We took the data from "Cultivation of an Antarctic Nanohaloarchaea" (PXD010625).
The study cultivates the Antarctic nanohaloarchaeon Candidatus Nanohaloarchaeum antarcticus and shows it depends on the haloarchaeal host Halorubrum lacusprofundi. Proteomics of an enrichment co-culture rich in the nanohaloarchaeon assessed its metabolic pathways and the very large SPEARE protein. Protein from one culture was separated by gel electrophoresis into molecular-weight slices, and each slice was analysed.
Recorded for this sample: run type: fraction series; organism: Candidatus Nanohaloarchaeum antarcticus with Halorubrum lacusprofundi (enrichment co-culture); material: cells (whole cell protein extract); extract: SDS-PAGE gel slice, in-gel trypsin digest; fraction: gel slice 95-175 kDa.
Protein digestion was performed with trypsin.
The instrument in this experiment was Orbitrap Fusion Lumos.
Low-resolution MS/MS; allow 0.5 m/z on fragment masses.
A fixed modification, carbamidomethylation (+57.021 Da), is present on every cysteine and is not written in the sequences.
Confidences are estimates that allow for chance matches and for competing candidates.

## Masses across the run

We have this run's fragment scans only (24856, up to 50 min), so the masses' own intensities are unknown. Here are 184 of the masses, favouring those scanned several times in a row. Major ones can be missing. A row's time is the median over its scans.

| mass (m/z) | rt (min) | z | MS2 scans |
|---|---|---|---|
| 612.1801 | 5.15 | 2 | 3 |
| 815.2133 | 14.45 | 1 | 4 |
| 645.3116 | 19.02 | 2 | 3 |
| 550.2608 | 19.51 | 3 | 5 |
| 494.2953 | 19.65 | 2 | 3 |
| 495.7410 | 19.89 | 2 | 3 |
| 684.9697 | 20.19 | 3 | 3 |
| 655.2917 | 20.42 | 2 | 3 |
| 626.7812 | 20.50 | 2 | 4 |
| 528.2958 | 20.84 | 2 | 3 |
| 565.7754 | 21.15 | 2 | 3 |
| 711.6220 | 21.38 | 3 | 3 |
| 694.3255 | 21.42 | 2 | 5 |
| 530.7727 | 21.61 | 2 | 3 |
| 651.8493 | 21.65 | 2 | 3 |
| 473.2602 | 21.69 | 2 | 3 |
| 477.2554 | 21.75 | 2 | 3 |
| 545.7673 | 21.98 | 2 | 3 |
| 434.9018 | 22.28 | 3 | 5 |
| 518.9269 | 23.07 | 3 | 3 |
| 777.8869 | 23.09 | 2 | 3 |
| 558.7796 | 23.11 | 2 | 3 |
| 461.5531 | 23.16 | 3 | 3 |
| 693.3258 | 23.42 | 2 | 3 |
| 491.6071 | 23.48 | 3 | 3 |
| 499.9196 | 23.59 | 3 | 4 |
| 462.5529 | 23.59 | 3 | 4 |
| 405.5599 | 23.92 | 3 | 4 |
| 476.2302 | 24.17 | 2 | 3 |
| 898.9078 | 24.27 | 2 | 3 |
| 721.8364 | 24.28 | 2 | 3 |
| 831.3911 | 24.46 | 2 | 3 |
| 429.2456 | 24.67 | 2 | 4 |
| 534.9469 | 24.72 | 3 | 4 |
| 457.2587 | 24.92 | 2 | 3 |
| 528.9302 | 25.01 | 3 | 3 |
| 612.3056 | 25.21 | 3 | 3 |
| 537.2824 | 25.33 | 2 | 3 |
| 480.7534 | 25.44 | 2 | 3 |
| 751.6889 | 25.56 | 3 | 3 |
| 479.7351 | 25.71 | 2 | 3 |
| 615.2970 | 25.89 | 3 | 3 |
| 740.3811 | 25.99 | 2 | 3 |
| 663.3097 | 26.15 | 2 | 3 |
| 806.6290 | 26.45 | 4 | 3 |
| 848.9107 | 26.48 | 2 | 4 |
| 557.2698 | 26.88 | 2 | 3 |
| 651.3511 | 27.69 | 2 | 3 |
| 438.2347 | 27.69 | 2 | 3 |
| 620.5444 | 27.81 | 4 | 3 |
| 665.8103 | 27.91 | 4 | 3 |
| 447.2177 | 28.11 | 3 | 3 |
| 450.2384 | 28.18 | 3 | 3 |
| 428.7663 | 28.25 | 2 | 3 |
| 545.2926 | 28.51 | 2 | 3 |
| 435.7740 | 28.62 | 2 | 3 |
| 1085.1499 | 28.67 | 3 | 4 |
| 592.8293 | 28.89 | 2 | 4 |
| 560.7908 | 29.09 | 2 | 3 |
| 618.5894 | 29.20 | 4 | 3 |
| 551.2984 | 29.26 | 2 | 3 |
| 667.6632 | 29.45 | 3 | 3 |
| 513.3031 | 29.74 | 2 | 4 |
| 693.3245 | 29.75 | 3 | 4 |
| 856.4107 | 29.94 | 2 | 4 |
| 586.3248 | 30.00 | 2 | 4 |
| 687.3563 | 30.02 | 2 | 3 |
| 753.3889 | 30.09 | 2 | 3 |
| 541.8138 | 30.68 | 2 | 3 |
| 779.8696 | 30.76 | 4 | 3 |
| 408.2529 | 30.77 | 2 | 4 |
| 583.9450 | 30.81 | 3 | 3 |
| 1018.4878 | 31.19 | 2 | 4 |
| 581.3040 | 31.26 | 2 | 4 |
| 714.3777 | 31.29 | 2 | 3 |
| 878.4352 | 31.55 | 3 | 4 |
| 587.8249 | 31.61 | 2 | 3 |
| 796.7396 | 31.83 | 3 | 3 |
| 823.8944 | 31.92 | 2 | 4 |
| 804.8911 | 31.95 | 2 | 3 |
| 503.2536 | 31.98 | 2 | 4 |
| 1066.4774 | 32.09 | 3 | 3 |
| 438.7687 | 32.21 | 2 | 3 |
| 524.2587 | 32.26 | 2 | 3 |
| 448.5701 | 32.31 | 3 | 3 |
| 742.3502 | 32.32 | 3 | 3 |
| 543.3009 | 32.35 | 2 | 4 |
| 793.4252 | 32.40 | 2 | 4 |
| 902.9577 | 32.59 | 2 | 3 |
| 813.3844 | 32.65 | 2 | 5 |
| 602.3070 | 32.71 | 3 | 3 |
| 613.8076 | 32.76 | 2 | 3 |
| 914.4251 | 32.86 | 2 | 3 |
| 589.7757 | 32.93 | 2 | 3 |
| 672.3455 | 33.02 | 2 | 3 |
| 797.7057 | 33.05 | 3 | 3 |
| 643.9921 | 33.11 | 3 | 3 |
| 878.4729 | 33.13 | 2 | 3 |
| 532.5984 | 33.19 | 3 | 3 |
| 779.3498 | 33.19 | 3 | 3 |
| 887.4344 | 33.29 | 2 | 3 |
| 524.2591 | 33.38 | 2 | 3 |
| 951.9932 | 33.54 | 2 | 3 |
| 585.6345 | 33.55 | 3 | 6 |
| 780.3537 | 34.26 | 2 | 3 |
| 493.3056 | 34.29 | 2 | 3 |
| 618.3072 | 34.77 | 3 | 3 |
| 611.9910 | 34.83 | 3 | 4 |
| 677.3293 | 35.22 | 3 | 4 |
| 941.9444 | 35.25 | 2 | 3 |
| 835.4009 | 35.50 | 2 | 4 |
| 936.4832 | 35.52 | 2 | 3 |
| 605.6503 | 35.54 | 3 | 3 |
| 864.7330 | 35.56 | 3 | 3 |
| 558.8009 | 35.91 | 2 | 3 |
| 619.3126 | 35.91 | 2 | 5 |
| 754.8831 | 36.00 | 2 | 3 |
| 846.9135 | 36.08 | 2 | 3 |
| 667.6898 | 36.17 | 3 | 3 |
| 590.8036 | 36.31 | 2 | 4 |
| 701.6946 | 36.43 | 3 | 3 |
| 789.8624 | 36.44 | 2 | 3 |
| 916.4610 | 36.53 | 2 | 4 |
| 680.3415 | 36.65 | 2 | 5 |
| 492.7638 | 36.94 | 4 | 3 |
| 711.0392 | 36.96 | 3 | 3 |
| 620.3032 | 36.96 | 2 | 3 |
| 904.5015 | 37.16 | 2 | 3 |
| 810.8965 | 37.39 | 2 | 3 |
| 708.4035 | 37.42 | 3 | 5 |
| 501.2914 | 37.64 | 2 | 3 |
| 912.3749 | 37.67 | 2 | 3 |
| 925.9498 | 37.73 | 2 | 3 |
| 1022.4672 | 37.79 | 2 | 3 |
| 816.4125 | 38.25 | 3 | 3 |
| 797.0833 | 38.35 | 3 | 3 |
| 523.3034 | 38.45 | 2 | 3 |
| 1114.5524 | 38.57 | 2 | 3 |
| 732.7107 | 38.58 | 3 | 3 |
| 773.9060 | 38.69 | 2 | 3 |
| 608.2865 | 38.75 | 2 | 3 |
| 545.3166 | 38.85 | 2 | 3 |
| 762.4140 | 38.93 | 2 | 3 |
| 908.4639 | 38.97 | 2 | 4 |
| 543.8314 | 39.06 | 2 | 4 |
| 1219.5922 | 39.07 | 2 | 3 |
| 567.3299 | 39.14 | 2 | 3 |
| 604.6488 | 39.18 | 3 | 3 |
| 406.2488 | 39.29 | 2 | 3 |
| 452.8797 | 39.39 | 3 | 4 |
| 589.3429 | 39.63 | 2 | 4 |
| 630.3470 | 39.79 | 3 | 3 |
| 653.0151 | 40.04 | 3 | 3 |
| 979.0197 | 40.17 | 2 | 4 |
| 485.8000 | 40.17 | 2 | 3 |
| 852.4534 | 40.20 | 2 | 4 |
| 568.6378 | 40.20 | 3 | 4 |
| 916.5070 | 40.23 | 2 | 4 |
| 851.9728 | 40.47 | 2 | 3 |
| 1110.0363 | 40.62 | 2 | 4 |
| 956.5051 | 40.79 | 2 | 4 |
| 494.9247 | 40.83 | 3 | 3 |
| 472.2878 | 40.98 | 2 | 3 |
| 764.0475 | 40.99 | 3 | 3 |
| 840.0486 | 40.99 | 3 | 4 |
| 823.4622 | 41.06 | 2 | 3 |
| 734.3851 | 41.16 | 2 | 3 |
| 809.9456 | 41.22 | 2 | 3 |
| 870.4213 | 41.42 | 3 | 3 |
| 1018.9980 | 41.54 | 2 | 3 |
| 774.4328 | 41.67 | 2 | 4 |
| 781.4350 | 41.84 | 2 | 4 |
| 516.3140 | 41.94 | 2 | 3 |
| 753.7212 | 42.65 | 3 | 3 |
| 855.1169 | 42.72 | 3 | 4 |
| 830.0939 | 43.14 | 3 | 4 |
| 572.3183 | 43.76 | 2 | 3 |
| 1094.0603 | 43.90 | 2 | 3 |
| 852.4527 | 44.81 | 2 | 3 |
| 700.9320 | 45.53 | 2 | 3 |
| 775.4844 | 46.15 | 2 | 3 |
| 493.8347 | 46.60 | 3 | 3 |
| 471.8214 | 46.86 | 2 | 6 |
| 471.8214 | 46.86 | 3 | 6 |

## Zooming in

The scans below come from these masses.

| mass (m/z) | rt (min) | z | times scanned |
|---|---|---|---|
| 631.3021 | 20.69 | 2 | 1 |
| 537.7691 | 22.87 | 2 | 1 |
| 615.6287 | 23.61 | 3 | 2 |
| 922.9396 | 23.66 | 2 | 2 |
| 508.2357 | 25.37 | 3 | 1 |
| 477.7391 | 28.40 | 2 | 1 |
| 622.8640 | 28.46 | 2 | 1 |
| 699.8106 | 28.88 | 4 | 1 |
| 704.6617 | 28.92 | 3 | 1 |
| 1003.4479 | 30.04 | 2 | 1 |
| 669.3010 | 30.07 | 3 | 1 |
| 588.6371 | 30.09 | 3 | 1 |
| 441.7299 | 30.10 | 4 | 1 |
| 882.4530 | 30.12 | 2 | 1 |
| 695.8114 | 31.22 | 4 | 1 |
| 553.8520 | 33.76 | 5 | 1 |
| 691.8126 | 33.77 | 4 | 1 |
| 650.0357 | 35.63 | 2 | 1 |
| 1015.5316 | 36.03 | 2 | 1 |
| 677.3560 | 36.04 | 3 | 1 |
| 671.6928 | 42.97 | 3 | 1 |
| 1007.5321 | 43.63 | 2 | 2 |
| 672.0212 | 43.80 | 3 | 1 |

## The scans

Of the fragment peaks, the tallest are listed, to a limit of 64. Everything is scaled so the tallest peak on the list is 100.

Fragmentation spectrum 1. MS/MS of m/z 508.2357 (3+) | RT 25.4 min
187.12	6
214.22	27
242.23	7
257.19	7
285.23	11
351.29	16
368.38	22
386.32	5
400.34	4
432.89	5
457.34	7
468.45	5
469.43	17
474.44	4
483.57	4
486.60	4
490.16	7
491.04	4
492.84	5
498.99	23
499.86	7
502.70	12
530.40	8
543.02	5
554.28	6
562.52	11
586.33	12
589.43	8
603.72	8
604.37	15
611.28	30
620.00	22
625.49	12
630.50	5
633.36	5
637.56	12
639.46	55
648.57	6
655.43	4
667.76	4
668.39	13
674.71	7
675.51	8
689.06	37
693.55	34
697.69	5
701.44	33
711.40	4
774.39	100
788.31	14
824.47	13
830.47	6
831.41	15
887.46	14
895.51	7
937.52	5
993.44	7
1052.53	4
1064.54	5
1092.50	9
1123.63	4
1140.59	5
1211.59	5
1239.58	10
Peak assignments:
m/z 368.38: y6(2+)
m/z 937.52: y8
m/z 469.43: y8(2+)
m/z 1052.53: y9
m/z 1123.63: y10
m/z 562.52: y10(2+)
m/z 620.00: y11(2+)
m/z 693.55: y12(2+)
m/z 285.23: b2
m/z 400.34: b3
m/z 586.33: b5
m/z 788.31: b7
m/z 530.40: b9(2+)
m/z 603.72: b10(2+)
m/z 639.46: b11(2+)
m/z 689.06: b12(2+)
m/z 257.19: a2
m/z 502.70: prec-H2O(3+)
Interpretation: HFDADSDDRFAVK, secure

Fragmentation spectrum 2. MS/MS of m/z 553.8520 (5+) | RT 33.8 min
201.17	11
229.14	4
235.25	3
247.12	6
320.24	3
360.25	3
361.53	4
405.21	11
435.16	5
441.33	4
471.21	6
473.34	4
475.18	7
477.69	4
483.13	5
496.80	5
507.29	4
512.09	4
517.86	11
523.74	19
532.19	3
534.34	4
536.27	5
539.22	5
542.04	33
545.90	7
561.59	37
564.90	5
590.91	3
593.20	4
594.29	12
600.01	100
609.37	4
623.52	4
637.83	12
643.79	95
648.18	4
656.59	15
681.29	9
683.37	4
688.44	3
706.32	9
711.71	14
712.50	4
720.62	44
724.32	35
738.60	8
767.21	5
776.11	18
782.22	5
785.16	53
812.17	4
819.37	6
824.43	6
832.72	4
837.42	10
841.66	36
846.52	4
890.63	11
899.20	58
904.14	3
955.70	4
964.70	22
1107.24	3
Peak assignments:
m/z 441.33: y3
m/z 683.37: y5
m/z 542.04: y8(2+)
m/z 720.62: y11(2+)
m/z 785.16: y12(2+)
m/z 523.74: y12(3+)
m/z 841.66: y13(2+)
m/z 561.59: y13(3+)
m/z 899.20: y14(2+)
m/z 600.01: y14(3+)
m/z 964.70: y15(2+)
m/z 643.79: y15(3+)
m/z 681.29: y16(3+)
m/z 1107.24: y18(2+)
m/z 738.60: y18(3+)
m/z 405.21: b4
m/z 609.37: b6
m/z 724.32: b7
m/z 837.42: b8
m/z 536.27: y4-H2O
m/z 534.34: b5-H2O
m/z 706.32: b7-H2O
m/z 819.37: b8-H2O
m/z 656.59: y10(2+) or b17(3+)
m/z 711.71: y11-H2O(2+) or y11-NH3(2+)
Interpretation: TGMDFGDIMDLEQNDKRDELHER with an M+1 precursor, secure

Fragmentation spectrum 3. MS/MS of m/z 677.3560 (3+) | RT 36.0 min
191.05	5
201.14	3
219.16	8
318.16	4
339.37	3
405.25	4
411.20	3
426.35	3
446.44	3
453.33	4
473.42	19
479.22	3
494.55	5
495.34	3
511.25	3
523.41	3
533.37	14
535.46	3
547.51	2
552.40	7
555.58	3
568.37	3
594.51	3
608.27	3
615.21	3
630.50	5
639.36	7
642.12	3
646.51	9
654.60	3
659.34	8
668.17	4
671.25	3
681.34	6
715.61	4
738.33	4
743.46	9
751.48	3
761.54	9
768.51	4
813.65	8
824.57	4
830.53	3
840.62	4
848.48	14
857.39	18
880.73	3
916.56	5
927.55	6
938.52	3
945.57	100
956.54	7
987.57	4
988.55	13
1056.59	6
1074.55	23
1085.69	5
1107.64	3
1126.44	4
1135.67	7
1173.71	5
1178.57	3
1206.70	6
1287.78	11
Peak assignments:
m/z 446.44: y4
m/z 533.37: y5
m/z 646.51: y6
m/z 761.54: y7
m/z 848.48: y8
m/z 945.57: y9
m/z 473.42: y9(2+)
m/z 1074.55: y10
m/z 1173.71: y11
m/z 1287.78: y12
m/z 813.65: y16(2+)
m/z 219.16: b2
m/z 318.16: b3
m/z 405.25: b4
m/z 630.50: b7
m/z 743.46: b8
m/z 956.54: b10
m/z 1085.69: b11
m/z 830.53: y8-H2O
m/z 927.55: y9-H2O
m/z 1056.59: y10-H2O
m/z 201.14: b2-H2O
m/z 938.52: b10-H2O
m/z 857.39: b9 or y17(2+)
Interpretation: AFVSPAGINVEPSDISLASR, secure

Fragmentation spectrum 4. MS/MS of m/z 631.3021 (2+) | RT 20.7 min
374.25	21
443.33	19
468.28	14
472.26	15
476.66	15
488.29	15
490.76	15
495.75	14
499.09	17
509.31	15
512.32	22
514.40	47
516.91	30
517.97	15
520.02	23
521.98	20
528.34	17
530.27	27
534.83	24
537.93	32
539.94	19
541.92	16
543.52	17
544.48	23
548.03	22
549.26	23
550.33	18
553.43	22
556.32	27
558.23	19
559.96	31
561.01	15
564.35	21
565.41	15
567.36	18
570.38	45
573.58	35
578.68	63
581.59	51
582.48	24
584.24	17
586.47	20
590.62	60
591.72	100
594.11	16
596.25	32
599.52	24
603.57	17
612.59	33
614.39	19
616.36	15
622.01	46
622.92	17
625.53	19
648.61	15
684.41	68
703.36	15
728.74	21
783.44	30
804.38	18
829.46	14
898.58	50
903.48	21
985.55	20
Peak assignments: -
Interpretation: unidentified

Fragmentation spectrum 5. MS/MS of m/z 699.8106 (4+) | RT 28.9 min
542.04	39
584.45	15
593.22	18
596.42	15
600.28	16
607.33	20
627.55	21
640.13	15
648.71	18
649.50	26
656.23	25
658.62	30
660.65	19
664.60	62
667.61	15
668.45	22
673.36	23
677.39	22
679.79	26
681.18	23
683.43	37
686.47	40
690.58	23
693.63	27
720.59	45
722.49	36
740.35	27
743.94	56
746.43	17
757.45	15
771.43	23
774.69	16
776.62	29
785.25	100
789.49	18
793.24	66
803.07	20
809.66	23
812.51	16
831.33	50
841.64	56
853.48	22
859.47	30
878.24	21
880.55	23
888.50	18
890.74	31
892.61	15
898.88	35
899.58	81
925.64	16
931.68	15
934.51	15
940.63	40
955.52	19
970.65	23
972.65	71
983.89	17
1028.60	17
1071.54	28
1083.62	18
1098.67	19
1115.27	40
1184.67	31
Peak assignments:
m/z 683.43: y5
m/z 542.04: y8(2+)
m/z 720.59: y11(2+)
m/z 785.25: y12(2+)
m/z 841.64: y13(2+)
m/z 898.88: y14(2+)
m/z 972.65: y15(2+)
m/z 686.47: y16(3+)
m/z 1115.27: y18(2+)
m/z 831.33: y20(3+)
m/z 740.35: b7
m/z 853.48: b8
m/z 607.33: b6-H2O
Interpretation: TGM[+15.9949]DFGDIM[+15.9949]DLEQNDKRDELHER, secure

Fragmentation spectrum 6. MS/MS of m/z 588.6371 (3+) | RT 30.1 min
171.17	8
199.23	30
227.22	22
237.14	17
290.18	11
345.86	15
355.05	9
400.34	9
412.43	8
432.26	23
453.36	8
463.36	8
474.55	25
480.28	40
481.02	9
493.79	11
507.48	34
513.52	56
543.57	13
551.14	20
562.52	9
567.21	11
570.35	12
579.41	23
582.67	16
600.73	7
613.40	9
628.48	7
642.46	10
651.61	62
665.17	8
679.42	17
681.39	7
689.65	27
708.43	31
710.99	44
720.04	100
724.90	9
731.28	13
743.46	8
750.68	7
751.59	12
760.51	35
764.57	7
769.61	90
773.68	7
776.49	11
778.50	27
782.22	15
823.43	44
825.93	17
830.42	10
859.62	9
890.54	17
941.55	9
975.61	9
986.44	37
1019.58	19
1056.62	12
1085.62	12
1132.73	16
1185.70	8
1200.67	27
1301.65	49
Peak assignments:
m/z 432.26: y3
m/z 579.41: y4
m/z 290.18: y4(2+)
m/z 708.43: y5
m/z 823.43: y6
m/z 412.43: y6(2+)
m/z 986.44: y7
m/z 493.79: y7(2+)
m/z 1085.62: y8
m/z 543.57: y8(2+)
m/z 1200.67: y9
m/z 600.73: y9(2+)
m/z 1301.65: y10
m/z 651.61: y10(2+)
m/z 720.04: y11(2+)
m/z 480.28: y11(3+)
m/z 769.61: y12(2+)
m/z 513.52: y12(3+)
m/z 825.93: y13(2+)
m/z 551.14: y13(3+)
m/z 227.22: b2
m/z 463.36: b4
m/z 679.42: b6
m/z 778.50: b7
m/z 941.55: b8
m/z 1056.62: b9
m/z 1185.70: b10
m/z 731.28: b12(2+)
m/z 642.46: y10-H2O(2+)
m/z 710.99: y11-H2O(2+)
m/z 199.23: a2
m/z 760.51: b7-H2O or y12-H2O(2+)
m/z 582.67: prec-H2O(3+)
Interpretation: LIVHTDVYDEFKER, secure

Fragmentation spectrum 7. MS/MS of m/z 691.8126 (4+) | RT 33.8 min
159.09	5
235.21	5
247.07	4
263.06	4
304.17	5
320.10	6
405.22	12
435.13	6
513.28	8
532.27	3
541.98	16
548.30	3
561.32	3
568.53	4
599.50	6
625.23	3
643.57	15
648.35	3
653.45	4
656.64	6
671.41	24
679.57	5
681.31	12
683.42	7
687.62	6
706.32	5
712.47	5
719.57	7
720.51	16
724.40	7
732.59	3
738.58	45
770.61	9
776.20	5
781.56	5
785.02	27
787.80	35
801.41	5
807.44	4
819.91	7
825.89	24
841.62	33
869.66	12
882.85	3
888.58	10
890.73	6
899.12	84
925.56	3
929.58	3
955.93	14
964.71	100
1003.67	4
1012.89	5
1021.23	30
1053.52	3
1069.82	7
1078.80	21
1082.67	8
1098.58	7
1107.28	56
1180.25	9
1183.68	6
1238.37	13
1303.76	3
Relative to scan 5, this peptide measures about 31.99 Da lighter. Shared peaks include that scan's y5, y8(2+), y11(2+), y12(2+), y13(2+) and y14(2+).
Peak assignments:
m/z 304.17: y2
m/z 683.42: y5
m/z 1082.67: y8
m/z 541.98: y8(2+)
m/z 720.51: y11(2+)
m/z 785.02: y12(2+)
m/z 841.62: y13(2+)
m/z 899.12: y14(2+)
m/z 964.71: y15(2+)
m/z 643.57: y15(3+)
m/z 1021.23: y16(2+)
m/z 681.31: y16(3+)
m/z 1078.80: y17(2+)
m/z 1107.28: y18(2+)
m/z 738.58: y18(3+)
m/z 787.80: y19(3+)
m/z 1238.37: y20(2+)
m/z 825.89: y20(3+)
m/z 1303.76: y21(2+)
m/z 869.66: y21(3+)
m/z 888.58: y22(3+)
m/z 159.09: b2
m/z 405.22: b4
m/z 724.40: b7
m/z 706.32: b7-H2O
m/z 955.93: y15-NH3(2+) or y15-H2O(2+)
Interpretation: TGMDFGDIMDLEQNDKRDELHER, secure

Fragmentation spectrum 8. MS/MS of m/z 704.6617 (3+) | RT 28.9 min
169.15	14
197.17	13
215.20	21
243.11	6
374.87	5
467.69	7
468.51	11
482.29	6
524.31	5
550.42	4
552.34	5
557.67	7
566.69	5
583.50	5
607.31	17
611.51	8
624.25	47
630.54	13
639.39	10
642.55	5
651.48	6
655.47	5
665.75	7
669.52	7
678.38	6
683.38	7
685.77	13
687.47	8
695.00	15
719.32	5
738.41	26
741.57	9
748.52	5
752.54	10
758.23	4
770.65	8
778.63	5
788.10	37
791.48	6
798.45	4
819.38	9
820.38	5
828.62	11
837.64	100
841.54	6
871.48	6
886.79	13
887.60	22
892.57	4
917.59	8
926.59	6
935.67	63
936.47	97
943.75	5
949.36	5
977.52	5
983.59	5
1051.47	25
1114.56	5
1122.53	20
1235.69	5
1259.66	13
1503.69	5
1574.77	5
Peak assignments:
m/z 550.42: y5
m/z 607.31: y6
m/z 738.41: y7
m/z 936.47: y9
m/z 1051.47: y10
m/z 1122.53: y11
m/z 1259.66: y12
m/z 630.54: y12(2+)
m/z 695.00: y13(2+)
m/z 1503.69: y14
m/z 752.54: y14(2+)
m/z 1574.77: y15
m/z 788.10: y15(2+)
m/z 837.64: y16(2+)
m/z 886.79: y17(2+)
m/z 935.67: y18(2+)
m/z 624.25: y18(3+)
m/z 243.11: b2
m/z 685.77: y13-H2O(2+)
m/z 828.62: y16-H2O(2+)
m/z 926.59: y18-H2O(2+)
m/z 215.20: a2
Interpretation: EIPVVADEHADPTMGSGCVK, secure

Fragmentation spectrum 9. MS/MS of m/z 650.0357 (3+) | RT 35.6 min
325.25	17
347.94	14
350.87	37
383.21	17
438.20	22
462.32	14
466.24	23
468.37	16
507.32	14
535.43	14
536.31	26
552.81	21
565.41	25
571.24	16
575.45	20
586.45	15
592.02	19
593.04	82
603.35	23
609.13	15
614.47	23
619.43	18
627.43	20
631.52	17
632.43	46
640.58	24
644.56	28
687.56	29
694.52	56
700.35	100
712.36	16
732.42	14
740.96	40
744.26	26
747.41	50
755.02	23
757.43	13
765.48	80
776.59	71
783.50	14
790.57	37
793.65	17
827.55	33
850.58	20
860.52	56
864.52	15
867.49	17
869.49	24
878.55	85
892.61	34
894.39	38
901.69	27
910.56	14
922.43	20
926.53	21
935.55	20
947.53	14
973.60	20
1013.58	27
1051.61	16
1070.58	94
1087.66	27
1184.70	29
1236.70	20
Peak assignments:
m/z 462.32: y4
m/z 575.45: y5
m/z 712.36: y6
m/z 827.55: y7
m/z 926.53: y8
m/z 1013.58: y9
m/z 507.32: y9(2+)
m/z 1070.58: y10
m/z 466.24: b4
m/z 565.41: b5
m/z 694.52: b6
m/z 347.94: b6(2+)
m/z 765.48: b7
m/z 383.21: b7(2+)
m/z 878.55: b8
m/z 935.55: b9
m/z 468.37: b9(2+)
m/z 1236.70: b12
m/z 687.56: b13(2+)
m/z 744.26: b14(2+)
m/z 793.65: b15(2+)
m/z 901.69: b17(2+)
m/z 860.52: b8-H2O
m/z 892.61: b17-H2O(2+)
m/z 850.58: a8
Interpretation: RLPVVEALGSVDHIVTDK, secure

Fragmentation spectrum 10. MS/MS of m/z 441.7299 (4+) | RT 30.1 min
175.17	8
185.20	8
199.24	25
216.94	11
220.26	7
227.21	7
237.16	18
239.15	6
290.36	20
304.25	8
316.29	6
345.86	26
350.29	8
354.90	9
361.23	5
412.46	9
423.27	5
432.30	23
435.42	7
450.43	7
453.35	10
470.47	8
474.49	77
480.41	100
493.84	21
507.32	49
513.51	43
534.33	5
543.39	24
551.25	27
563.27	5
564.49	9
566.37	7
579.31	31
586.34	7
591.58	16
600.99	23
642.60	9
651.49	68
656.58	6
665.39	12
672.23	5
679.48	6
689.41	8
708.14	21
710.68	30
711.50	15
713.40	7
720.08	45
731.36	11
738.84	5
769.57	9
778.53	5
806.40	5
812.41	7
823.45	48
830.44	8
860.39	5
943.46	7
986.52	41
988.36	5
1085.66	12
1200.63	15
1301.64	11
Same neutral mass as scan 6, in a different charge state and at about the same time. Shared peaks include that scan's y9(2+), y10, y10(2+), y11(2+), y11(3+), y12(2+), y12(3+) and y13(3+).
Peak assignments:
m/z 175.17: y1
m/z 304.25: y2
m/z 432.30: y3
m/z 216.94: y3(2+)
m/z 579.31: y4
m/z 290.36: y4(2+)
m/z 354.90: y5(2+)
m/z 823.45: y6
m/z 412.46: y6(2+)
m/z 986.52: y7
m/z 493.84: y7(2+)
m/z 1085.66: y8
m/z 543.39: y8(2+)
m/z 1200.63: y9
m/z 600.99: y9(2+)
m/z 1301.64: y10
m/z 651.49: y10(2+)
m/z 720.08: y11(2+)
m/z 480.41: y11(3+)
m/z 769.57: y12(2+)
m/z 513.51: y12(3+)
m/z 551.25: y13(3+)
m/z 227.21: b2
m/z 564.49: b5
m/z 679.48: b6
m/z 778.53: b7
m/z 731.36: b12(2+)
m/z 806.40: y6-NH3
m/z 534.33: y8-H2O(2+)
m/z 642.60: y10-H2O(2+)
m/z 199.24: a2
m/z 435.42: a4
Interpretation: LIVHTDVYDEFKER, secure

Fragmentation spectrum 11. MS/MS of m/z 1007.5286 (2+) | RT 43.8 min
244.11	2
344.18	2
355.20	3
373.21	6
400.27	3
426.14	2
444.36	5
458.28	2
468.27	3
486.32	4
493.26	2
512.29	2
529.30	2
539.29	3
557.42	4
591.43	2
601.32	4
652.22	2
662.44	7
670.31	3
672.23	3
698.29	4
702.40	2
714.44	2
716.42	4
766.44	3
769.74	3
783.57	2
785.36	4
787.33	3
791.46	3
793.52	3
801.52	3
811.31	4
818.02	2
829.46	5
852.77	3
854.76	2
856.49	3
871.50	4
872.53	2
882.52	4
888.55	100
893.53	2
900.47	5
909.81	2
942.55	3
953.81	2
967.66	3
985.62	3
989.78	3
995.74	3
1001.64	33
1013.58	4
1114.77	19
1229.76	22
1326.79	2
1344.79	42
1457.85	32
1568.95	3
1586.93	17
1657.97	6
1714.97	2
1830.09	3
Peak assignments:
m/z 373.21: y3
m/z 444.36: y4
m/z 591.43: y5
m/z 662.44: y6
m/z 791.46: y7
m/z 888.55: y8
m/z 1001.64: y9
m/z 1114.77: y10
m/z 1229.76: y11
m/z 1344.79: y12
m/z 1457.85: y13
m/z 1586.93: y14
m/z 1657.97: y15
m/z 829.46: y15(2+)
m/z 1714.97: y16
m/z 1830.09: y17
m/z 557.42: b6
m/z 670.31: b7
m/z 785.36: b8
m/z 900.47: b9
m/z 1013.58: b10
m/z 871.50: y8-NH3
m/z 1326.79: y12-H2O
m/z 1568.95: y14-H2O
m/z 539.29: b6-H2O
m/z 882.52: b9-H2O
m/z 400.27: a5
m/z 529.30: a6
m/z 985.62: a10
Interpretation: LAN[+0.9840]GAELDDLLPEAFAVVR, probable

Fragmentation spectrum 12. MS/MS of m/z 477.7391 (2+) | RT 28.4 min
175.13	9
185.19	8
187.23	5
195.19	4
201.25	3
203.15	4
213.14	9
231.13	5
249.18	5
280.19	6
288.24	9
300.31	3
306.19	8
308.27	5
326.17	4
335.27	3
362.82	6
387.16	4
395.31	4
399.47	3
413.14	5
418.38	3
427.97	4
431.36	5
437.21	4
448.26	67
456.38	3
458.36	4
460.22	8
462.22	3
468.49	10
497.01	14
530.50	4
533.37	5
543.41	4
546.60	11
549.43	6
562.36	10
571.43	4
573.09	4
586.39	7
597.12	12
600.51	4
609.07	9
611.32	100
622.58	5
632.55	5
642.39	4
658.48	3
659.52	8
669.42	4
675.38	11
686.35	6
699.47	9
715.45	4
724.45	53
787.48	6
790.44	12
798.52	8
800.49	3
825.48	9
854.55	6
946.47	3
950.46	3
Peak assignments:
m/z 175.13: y1
m/z 288.24: y2
m/z 448.26: y3
m/z 611.32: y4
m/z 306.19: y4(2+)
m/z 724.45: y5
m/z 825.48: y6
m/z 231.13: b2
m/z 213.14: b2-H2O
m/z 326.17: b3-H2O
m/z 203.15: a2
Interpretation: ETLYCIR, secure

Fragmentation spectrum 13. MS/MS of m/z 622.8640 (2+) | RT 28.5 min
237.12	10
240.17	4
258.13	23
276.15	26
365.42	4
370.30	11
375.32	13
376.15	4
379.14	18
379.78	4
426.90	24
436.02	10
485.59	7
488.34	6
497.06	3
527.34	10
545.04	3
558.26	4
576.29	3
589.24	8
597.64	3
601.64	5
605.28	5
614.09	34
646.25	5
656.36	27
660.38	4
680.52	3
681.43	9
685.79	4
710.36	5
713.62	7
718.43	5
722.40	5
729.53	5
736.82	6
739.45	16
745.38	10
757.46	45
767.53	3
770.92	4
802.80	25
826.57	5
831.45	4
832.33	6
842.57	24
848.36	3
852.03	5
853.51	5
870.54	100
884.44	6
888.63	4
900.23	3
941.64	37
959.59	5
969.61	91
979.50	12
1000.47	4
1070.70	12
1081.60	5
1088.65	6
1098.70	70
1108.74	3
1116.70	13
Peak assignments:
m/z 276.15: y2
m/z 375.32: y3
m/z 488.34: y4
m/z 589.24: y5
m/z 718.43: y6
m/z 831.45: y7
m/z 1088.65: y10
m/z 527.34: b5
m/z 656.36: b6
m/z 757.46: b7
m/z 870.54: b8
m/z 436.02: b8(2+)
m/z 969.61: b9
m/z 1098.70: b10
m/z 258.13: y2-H2O
m/z 739.45: b7-H2O
m/z 853.51: b8-NH3
m/z 1081.60: b10-NH3
m/z 842.57: a8
m/z 941.64: a9
m/z 1070.70: a10 or y10-H2O
m/z 614.09: prec-H2O(2+)
m/z 376.15: y3 isotope
Interpretation: RSAVIETLVEK, secure

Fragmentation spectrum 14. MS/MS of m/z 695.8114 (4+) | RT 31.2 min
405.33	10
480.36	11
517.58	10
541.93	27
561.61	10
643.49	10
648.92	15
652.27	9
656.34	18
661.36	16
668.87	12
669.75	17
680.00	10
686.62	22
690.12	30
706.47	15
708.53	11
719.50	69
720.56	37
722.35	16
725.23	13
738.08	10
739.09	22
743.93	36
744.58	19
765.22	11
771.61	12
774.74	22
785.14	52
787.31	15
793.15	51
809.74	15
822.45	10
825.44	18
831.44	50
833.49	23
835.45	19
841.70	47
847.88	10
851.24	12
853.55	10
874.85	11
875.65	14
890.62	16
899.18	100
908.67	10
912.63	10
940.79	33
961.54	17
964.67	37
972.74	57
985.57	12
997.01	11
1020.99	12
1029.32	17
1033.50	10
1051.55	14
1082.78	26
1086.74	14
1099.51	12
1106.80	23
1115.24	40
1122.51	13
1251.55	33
Compared with scan 5, the neutral mass is about 16.00 Da lighter. The peaks in common include scan 5's y8(2+), y12(2+), y13(2+) and y14(2+). Moved by the same mass, divided by the ion's charge: scan 5's y15(2+) to 964.67.
Peak assignments:
m/z 541.93: y8(2+)
m/z 785.14: y12(2+)
m/z 841.70: y13(2+)
m/z 899.18: y14(2+)
m/z 964.67: y15(2+)
m/z 643.49: y15(3+)
m/z 1020.99: y16(2+)
m/z 719.50: y17(3+)
m/z 1099.51: b10
Interpretation: TGM[+15.9949]DFGDIMDLEQNDKRDELHER, probable; alternatively TGMDFGDIM[+15.9949]DLEQNDKRDELHER, outside chance

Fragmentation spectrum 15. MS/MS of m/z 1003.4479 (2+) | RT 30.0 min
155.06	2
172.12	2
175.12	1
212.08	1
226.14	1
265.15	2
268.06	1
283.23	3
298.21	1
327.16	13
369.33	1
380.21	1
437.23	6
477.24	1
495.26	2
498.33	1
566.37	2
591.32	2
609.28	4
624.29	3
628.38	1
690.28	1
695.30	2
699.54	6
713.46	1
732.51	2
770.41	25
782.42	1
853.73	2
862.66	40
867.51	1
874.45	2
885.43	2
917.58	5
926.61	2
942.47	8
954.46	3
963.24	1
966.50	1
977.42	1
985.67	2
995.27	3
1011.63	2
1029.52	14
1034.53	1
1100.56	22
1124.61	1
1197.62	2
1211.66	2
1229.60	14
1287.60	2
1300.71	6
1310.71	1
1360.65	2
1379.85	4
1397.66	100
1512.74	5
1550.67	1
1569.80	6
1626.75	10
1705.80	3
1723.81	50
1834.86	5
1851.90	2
Peak assignments:
m/z 175.12: y1
m/z 566.37: y4
m/z 713.46: y5
m/z 770.41: y6
m/z 885.43: y7
m/z 942.47: y8
m/z 1029.52: y9
m/z 1100.56: y10
m/z 1229.60: y11
m/z 1300.71: y12
m/z 1397.66: y13
m/z 699.54: y13(2+)
m/z 1512.74: y14
m/z 1626.75: y16
m/z 1723.81: y17
m/z 862.66: y17(2+)
m/z 283.23: b3
m/z 380.21: b4
m/z 609.28: b7
m/z 1011.63: y9-H2O
m/z 1211.66: y11-H2O
m/z 1705.80: y17-H2O
m/z 1834.86: y18-NH3
m/z 917.58: y18-H2O(2+)
m/z 265.15: b3-H2O
m/z 477.24: b6-NH3
m/z 591.32: b7-H2O
Interpretation: GPQPGGDPAEASGDGFEYVR, secure

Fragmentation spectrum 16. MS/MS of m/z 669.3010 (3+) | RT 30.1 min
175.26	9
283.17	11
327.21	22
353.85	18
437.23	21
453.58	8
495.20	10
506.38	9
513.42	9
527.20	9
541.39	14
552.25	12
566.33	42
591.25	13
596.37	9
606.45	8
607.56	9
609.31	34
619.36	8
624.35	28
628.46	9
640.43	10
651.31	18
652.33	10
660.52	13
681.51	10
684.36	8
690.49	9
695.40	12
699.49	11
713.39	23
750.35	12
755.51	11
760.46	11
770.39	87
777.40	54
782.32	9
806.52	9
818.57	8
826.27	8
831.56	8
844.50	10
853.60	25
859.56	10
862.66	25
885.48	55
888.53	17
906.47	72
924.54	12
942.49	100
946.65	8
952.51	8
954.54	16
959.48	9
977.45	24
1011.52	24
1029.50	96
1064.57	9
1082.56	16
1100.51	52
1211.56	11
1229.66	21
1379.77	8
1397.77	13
Same neutral mass as scan 15, in a different charge state and at about the same time. The peaks in common include scan 15's y7, y8, y9, y10, y11, y13, y13(2+) and y17(2+).
Peak assignments:
m/z 175.26: y1
m/z 566.33: y4
m/z 713.39: y5
m/z 770.39: y6
m/z 885.48: y7
m/z 942.49: y8
m/z 1029.50: y9
m/z 1100.51: y10
m/z 1229.66: y11
m/z 1397.77: y13
m/z 699.49: y13(2+)
m/z 862.66: y17(2+)
m/z 283.17: b3
m/z 609.31: b7
m/z 353.85: b8(2+)
m/z 777.40: b9
m/z 906.47: b10
m/z 977.45: b11
m/z 1064.57: b12
m/z 695.40: y5-H2O
m/z 1011.52: y9-H2O
m/z 1082.56: y10-H2O
m/z 1211.56: y11-H2O
m/z 606.45: y11-H2O(2+)
m/z 690.49: y13-H2O(2+)
m/z 853.60: y17-H2O(2+)
m/z 591.25: b7-H2O
m/z 760.46: b9-NH3
m/z 959.48: b11-H2O
m/z 552.25: b13-H2O(2+)
m/z 437.23: b5 or y3
Interpretation: GPQPGGDPAEASGDGFEYVR, secure

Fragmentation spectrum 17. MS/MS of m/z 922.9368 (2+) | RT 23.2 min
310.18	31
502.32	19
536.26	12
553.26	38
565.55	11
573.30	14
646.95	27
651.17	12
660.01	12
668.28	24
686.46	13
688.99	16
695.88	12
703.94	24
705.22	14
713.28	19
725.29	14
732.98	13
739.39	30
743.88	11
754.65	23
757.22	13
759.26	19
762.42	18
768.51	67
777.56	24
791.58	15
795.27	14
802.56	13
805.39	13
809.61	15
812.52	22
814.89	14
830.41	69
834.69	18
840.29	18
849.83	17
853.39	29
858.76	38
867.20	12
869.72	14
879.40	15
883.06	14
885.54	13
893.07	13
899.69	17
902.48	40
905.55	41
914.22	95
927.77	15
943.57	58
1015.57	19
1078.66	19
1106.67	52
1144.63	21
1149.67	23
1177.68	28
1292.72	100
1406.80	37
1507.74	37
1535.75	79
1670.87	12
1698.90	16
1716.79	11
Peak assignments:
m/z 310.18: y2
m/z 553.26: y4
m/z 668.28: y5
m/z 739.39: y6
m/z 902.48: y7
m/z 1015.57: y8
m/z 1144.63: y9
m/z 502.32: b4
m/z 573.30: b5
m/z 830.41: b7
m/z 943.57: b8
m/z 1106.67: b9
m/z 1177.68: b10
m/z 1292.72: b11
m/z 646.95: b11(2+)
m/z 1406.80: b12
m/z 703.94: b12(2+)
m/z 1535.75: b13
m/z 768.51: b13(2+)
m/z 1698.90: b14
m/z 536.26: y4-NH3
m/z 812.52: b7-H2O
m/z 1078.66: a9
m/z 1149.67: a10
m/z 1670.87: a14
m/z 914.22: prec-H2O(2+)
Interpretation: SREEAKEIYADNEYK, secure

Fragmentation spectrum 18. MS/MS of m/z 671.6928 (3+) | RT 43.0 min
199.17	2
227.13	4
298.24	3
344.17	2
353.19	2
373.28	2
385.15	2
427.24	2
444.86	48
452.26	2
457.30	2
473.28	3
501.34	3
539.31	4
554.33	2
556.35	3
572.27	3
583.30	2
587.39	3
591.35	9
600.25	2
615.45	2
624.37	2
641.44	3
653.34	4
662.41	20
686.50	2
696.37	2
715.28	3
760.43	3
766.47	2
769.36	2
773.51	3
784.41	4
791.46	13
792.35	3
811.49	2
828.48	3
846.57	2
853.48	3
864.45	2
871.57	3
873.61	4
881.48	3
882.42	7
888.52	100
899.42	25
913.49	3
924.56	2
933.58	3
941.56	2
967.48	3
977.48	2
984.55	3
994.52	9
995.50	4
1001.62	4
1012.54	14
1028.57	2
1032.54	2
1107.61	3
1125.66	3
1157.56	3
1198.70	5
Relative to scan 11, this peptide measures about 0.99 Da lighter. Recurring here: that scan's y3, y5, y6, y7, y8 and y9.
Peak assignments:
m/z 373.28: y3
m/z 591.35: y5
m/z 662.41: y6
m/z 791.46: y7
m/z 888.52: y8
m/z 444.86: y8(2+)
m/z 1001.62: y9
m/z 501.34: y9(2+)
m/z 615.45: y11(2+)
m/z 556.35: b6
m/z 784.41: b8
m/z 899.42: b9
m/z 1012.54: b10
m/z 1125.66: b11
m/z 773.51: y7-H2O
m/z 941.56: y18-H2O(2+)
m/z 539.31: b6-NH3
m/z 766.47: b8-H2O
m/z 882.42: b9-NH3
m/z 994.52: b10-H2O
m/z 1107.61: b11-H2O
m/z 641.44: a7
m/z 792.35: y7 isotope
Interpretation: LANGAELDDLLPEAFAVVR, secure

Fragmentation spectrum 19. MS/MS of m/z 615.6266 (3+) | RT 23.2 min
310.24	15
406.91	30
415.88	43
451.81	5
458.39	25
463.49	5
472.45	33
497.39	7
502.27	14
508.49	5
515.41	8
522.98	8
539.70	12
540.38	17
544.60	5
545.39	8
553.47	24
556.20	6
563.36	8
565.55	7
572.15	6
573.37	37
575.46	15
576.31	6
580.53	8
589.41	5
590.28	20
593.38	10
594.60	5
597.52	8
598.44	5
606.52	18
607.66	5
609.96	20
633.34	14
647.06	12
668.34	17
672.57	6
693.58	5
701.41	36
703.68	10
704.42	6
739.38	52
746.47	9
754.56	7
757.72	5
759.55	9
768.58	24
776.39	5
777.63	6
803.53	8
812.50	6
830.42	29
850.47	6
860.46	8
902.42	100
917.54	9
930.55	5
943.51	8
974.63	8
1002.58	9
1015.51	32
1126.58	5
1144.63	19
The same neutral mass as scan 17, at another charge and at about the same time. Shared peaks include that scan's b11(2+), b13(2+), y2, y5, y6, y7, y8 and y9.
Peak assignments:
m/z 310.24: y2
m/z 668.34: y5
m/z 739.38: y6
m/z 902.42: y7
m/z 451.81: y7(2+)
m/z 1015.51: y8
m/z 508.49: y8(2+)
m/z 1144.63: y9
m/z 672.57: y11(2+)
m/z 502.27: b4
m/z 701.41: b6
m/z 830.42: b7
m/z 415.88: b7(2+)
m/z 943.51: b8
m/z 472.45: b8(2+)
m/z 589.41: b10(2+)
m/z 647.06: b11(2+)
m/z 768.58: b13(2+)
m/z 1126.58: y9-H2O
m/z 556.20: b5-NH3
m/z 812.50: b7-H2O
m/z 406.91: b7-H2O(2+)
m/z 580.53: b10-H2O(2+)
m/z 759.55: b13-H2O(2+)
m/z 609.96: prec-H2O(3+)
Interpretation: SREEAKEIYADNEYK, secure

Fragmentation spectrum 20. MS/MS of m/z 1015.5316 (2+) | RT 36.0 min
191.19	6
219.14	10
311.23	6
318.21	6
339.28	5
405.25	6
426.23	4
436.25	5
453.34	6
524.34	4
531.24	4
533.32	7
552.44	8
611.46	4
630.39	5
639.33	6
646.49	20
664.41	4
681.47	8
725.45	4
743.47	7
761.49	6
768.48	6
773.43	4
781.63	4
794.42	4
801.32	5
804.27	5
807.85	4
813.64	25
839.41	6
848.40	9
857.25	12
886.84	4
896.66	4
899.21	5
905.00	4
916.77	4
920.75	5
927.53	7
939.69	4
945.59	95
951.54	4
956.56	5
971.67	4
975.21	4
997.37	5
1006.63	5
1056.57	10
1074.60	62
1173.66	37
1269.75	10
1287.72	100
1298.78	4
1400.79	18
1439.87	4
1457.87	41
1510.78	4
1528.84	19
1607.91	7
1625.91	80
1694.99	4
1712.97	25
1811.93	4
Same neutral mass as scan 3, at another charge and at about the same time. The peaks in common include that scan's y6, y7, y8, y9, y10, y11, y12 and y16(2+).
Peak assignments:
m/z 533.32: y5
m/z 646.49: y6
m/z 761.49: y7
m/z 848.40: y8
m/z 945.59: y9
m/z 1074.60: y10
m/z 1173.66: y11
m/z 1287.72: y12
m/z 1400.79: y13
m/z 1457.87: y14
m/z 1528.84: y15
m/z 1625.91: y16
m/z 813.64: y16(2+)
m/z 1712.97: y17
m/z 857.25: y17(2+)
m/z 1811.93: y18
m/z 219.14: b2
m/z 318.21: b3
m/z 405.25: b4
m/z 630.39: b7
m/z 956.56: b10
m/z 1269.75: b13
m/z 927.53: y9-H2O
m/z 1056.57: y10-H2O
m/z 1439.87: y14-H2O
m/z 1510.78: y15-H2O
m/z 1607.91: y16-H2O
m/z 1694.99: y17-H2O
m/z 725.45: b8-H2O
m/z 839.41: b9-H2O
m/z 939.69: b10-NH3
m/z 191.19: a2
m/z 1006.63: prec-H2O(2+)
Interpretation: AFVSPAGINVEPSDISLASR, secure

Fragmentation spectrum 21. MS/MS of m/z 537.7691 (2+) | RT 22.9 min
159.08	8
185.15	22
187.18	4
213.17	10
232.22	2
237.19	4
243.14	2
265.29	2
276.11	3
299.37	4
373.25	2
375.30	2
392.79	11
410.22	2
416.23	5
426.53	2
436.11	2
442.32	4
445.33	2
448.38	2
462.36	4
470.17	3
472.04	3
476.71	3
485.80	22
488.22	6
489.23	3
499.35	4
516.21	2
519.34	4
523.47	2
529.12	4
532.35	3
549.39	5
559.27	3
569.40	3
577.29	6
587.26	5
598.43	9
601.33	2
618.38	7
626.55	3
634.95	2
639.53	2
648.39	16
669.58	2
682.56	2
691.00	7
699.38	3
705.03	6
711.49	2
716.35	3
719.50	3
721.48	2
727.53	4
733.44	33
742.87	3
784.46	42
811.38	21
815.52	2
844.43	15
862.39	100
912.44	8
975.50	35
Peak assignments:
m/z 276.11: y2
m/z 375.30: y3
m/z 618.38: y5
m/z 733.44: y6
m/z 862.39: y7
m/z 975.50: y8
m/z 488.22: y8(2+)
m/z 213.17: b2
m/z 601.33: y5-NH3
m/z 716.35: y6-NH3
m/z 844.43: y7-H2O
m/z 185.15: a2
Interpretation: VLEDENVEK, secure

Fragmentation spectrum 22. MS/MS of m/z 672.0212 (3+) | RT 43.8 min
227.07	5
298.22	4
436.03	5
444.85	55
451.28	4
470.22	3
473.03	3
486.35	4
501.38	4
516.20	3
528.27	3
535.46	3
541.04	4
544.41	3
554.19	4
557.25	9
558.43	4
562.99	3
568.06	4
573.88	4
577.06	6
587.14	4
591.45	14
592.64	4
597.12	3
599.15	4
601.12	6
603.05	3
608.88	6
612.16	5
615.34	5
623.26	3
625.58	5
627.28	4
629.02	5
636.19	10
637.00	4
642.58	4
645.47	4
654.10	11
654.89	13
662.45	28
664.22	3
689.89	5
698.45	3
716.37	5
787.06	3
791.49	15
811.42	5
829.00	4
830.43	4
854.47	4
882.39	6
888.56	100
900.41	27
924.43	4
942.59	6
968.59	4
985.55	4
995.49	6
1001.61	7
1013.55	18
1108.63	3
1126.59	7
Same neutral mass as scan 11, in a different charge state and at about the same time. Recurring here: scan 11's b6, b9, b10, y5, y6, y7, y8 and y9.
Peak assignments:
m/z 591.45: y5
m/z 662.45: y6
m/z 791.49: y7
m/z 888.56: y8
m/z 444.85: y8(2+)
m/z 1001.61: y9
m/z 501.38: y9(2+)
m/z 557.25: b6
m/z 900.41: b9
m/z 1013.55: b10
m/z 1126.59: b11
m/z 882.39: b9-H2O
m/z 995.49: b10-H2O
m/z 1108.63: b11-H2O
m/z 558.43: b6 isotope
m/z 592.64: y5 isotope
Interpretation: LAN[+0.9840]GAELDDLLPEAFAVVR, probable

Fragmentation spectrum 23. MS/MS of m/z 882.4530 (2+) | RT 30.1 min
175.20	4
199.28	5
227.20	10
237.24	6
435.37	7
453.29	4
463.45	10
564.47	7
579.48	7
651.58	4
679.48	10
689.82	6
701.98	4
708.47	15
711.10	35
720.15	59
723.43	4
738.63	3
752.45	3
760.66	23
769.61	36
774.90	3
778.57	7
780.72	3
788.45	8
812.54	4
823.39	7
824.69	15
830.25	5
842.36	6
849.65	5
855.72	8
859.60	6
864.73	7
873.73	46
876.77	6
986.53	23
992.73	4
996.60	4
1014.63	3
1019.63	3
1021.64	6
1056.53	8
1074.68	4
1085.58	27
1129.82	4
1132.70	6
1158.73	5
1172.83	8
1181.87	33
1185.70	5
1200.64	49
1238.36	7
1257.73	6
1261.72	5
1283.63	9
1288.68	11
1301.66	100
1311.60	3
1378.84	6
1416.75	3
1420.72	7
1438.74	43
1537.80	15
Same neutral mass as scan 10, in a different charge state and at about the same time. The peaks in common include scan 10's y4, y6, y7, y8, y9, y10, y11(2+) and y12(2+).
Peak assignments:
m/z 175.20: y1
m/z 579.48: y4
m/z 708.47: y5
m/z 823.39: y6
m/z 986.53: y7
m/z 1085.58: y8
m/z 1200.64: y9
m/z 1301.66: y10
m/z 1438.74: y11
m/z 720.15: y11(2+)
m/z 1537.80: y12
m/z 769.61: y12(2+)
m/z 227.20: b2
m/z 463.45: b4
m/z 564.47: b5
m/z 679.48: b6
m/z 778.57: b7
m/z 1056.53: b9
m/z 1185.70: b10
m/z 1283.63: y10-H2O
m/z 1420.72: y11-H2O
m/z 711.10: y11-H2O(2+)
m/z 199.28: a2
m/z 435.37: a4
m/z 760.66: y12-H2O(2+) or b7-H2O
m/z 873.73: prec-H2O(2+)
Interpretation: LIVHTDVYDEFKER, secure

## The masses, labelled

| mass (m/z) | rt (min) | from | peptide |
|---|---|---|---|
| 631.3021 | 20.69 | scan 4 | not assigned |
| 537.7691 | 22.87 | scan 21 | VLEDENVEK |
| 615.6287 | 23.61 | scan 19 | SREEAKEIYADNEYK |
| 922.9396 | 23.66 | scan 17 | SREEAKEIYADNEYK |
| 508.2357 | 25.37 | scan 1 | HFDADSDDRFAVK |
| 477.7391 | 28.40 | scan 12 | ETLYCIR |
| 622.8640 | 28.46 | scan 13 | RSAVIETLVEK |
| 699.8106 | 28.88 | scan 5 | TGM[+15.9949]DFGDIM[+15.9949]DLEQNDKRDELHER |
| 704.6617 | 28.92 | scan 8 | EIPVVADEHADPTMGSGCVK |
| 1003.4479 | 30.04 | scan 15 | GPQPGGDPAEASGDGFEYVR |
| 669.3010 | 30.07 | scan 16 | GPQPGGDPAEASGDGFEYVR |
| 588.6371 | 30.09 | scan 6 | LIVHTDVYDEFKER |
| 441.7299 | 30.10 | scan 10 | LIVHTDVYDEFKER |
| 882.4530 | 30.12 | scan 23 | LIVHTDVYDEFKER |
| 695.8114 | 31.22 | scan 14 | TGM[+15.9949]DFGDIMDLEQNDKRDELHER (site uncertain) |
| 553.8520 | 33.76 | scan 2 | TGMDFGDIMDLEQNDKRDELHER with an M+1 precursor |
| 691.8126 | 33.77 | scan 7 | TGMDFGDIMDLEQNDKRDELHER |
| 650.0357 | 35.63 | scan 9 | RLPVVEALGSVDHIVTDK |
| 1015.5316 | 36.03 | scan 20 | AFVSPAGINVEPSDISLASR |
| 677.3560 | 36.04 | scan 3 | AFVSPAGINVEPSDISLASR |
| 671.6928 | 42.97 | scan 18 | LANGAELDDLLPEAFAVVR |
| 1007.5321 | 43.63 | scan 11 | LAN[+0.9840]GAELDDLLPEAFAVVR |
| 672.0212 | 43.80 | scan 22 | LAN[+0.9840]GAELDDLLPEAFAVVR |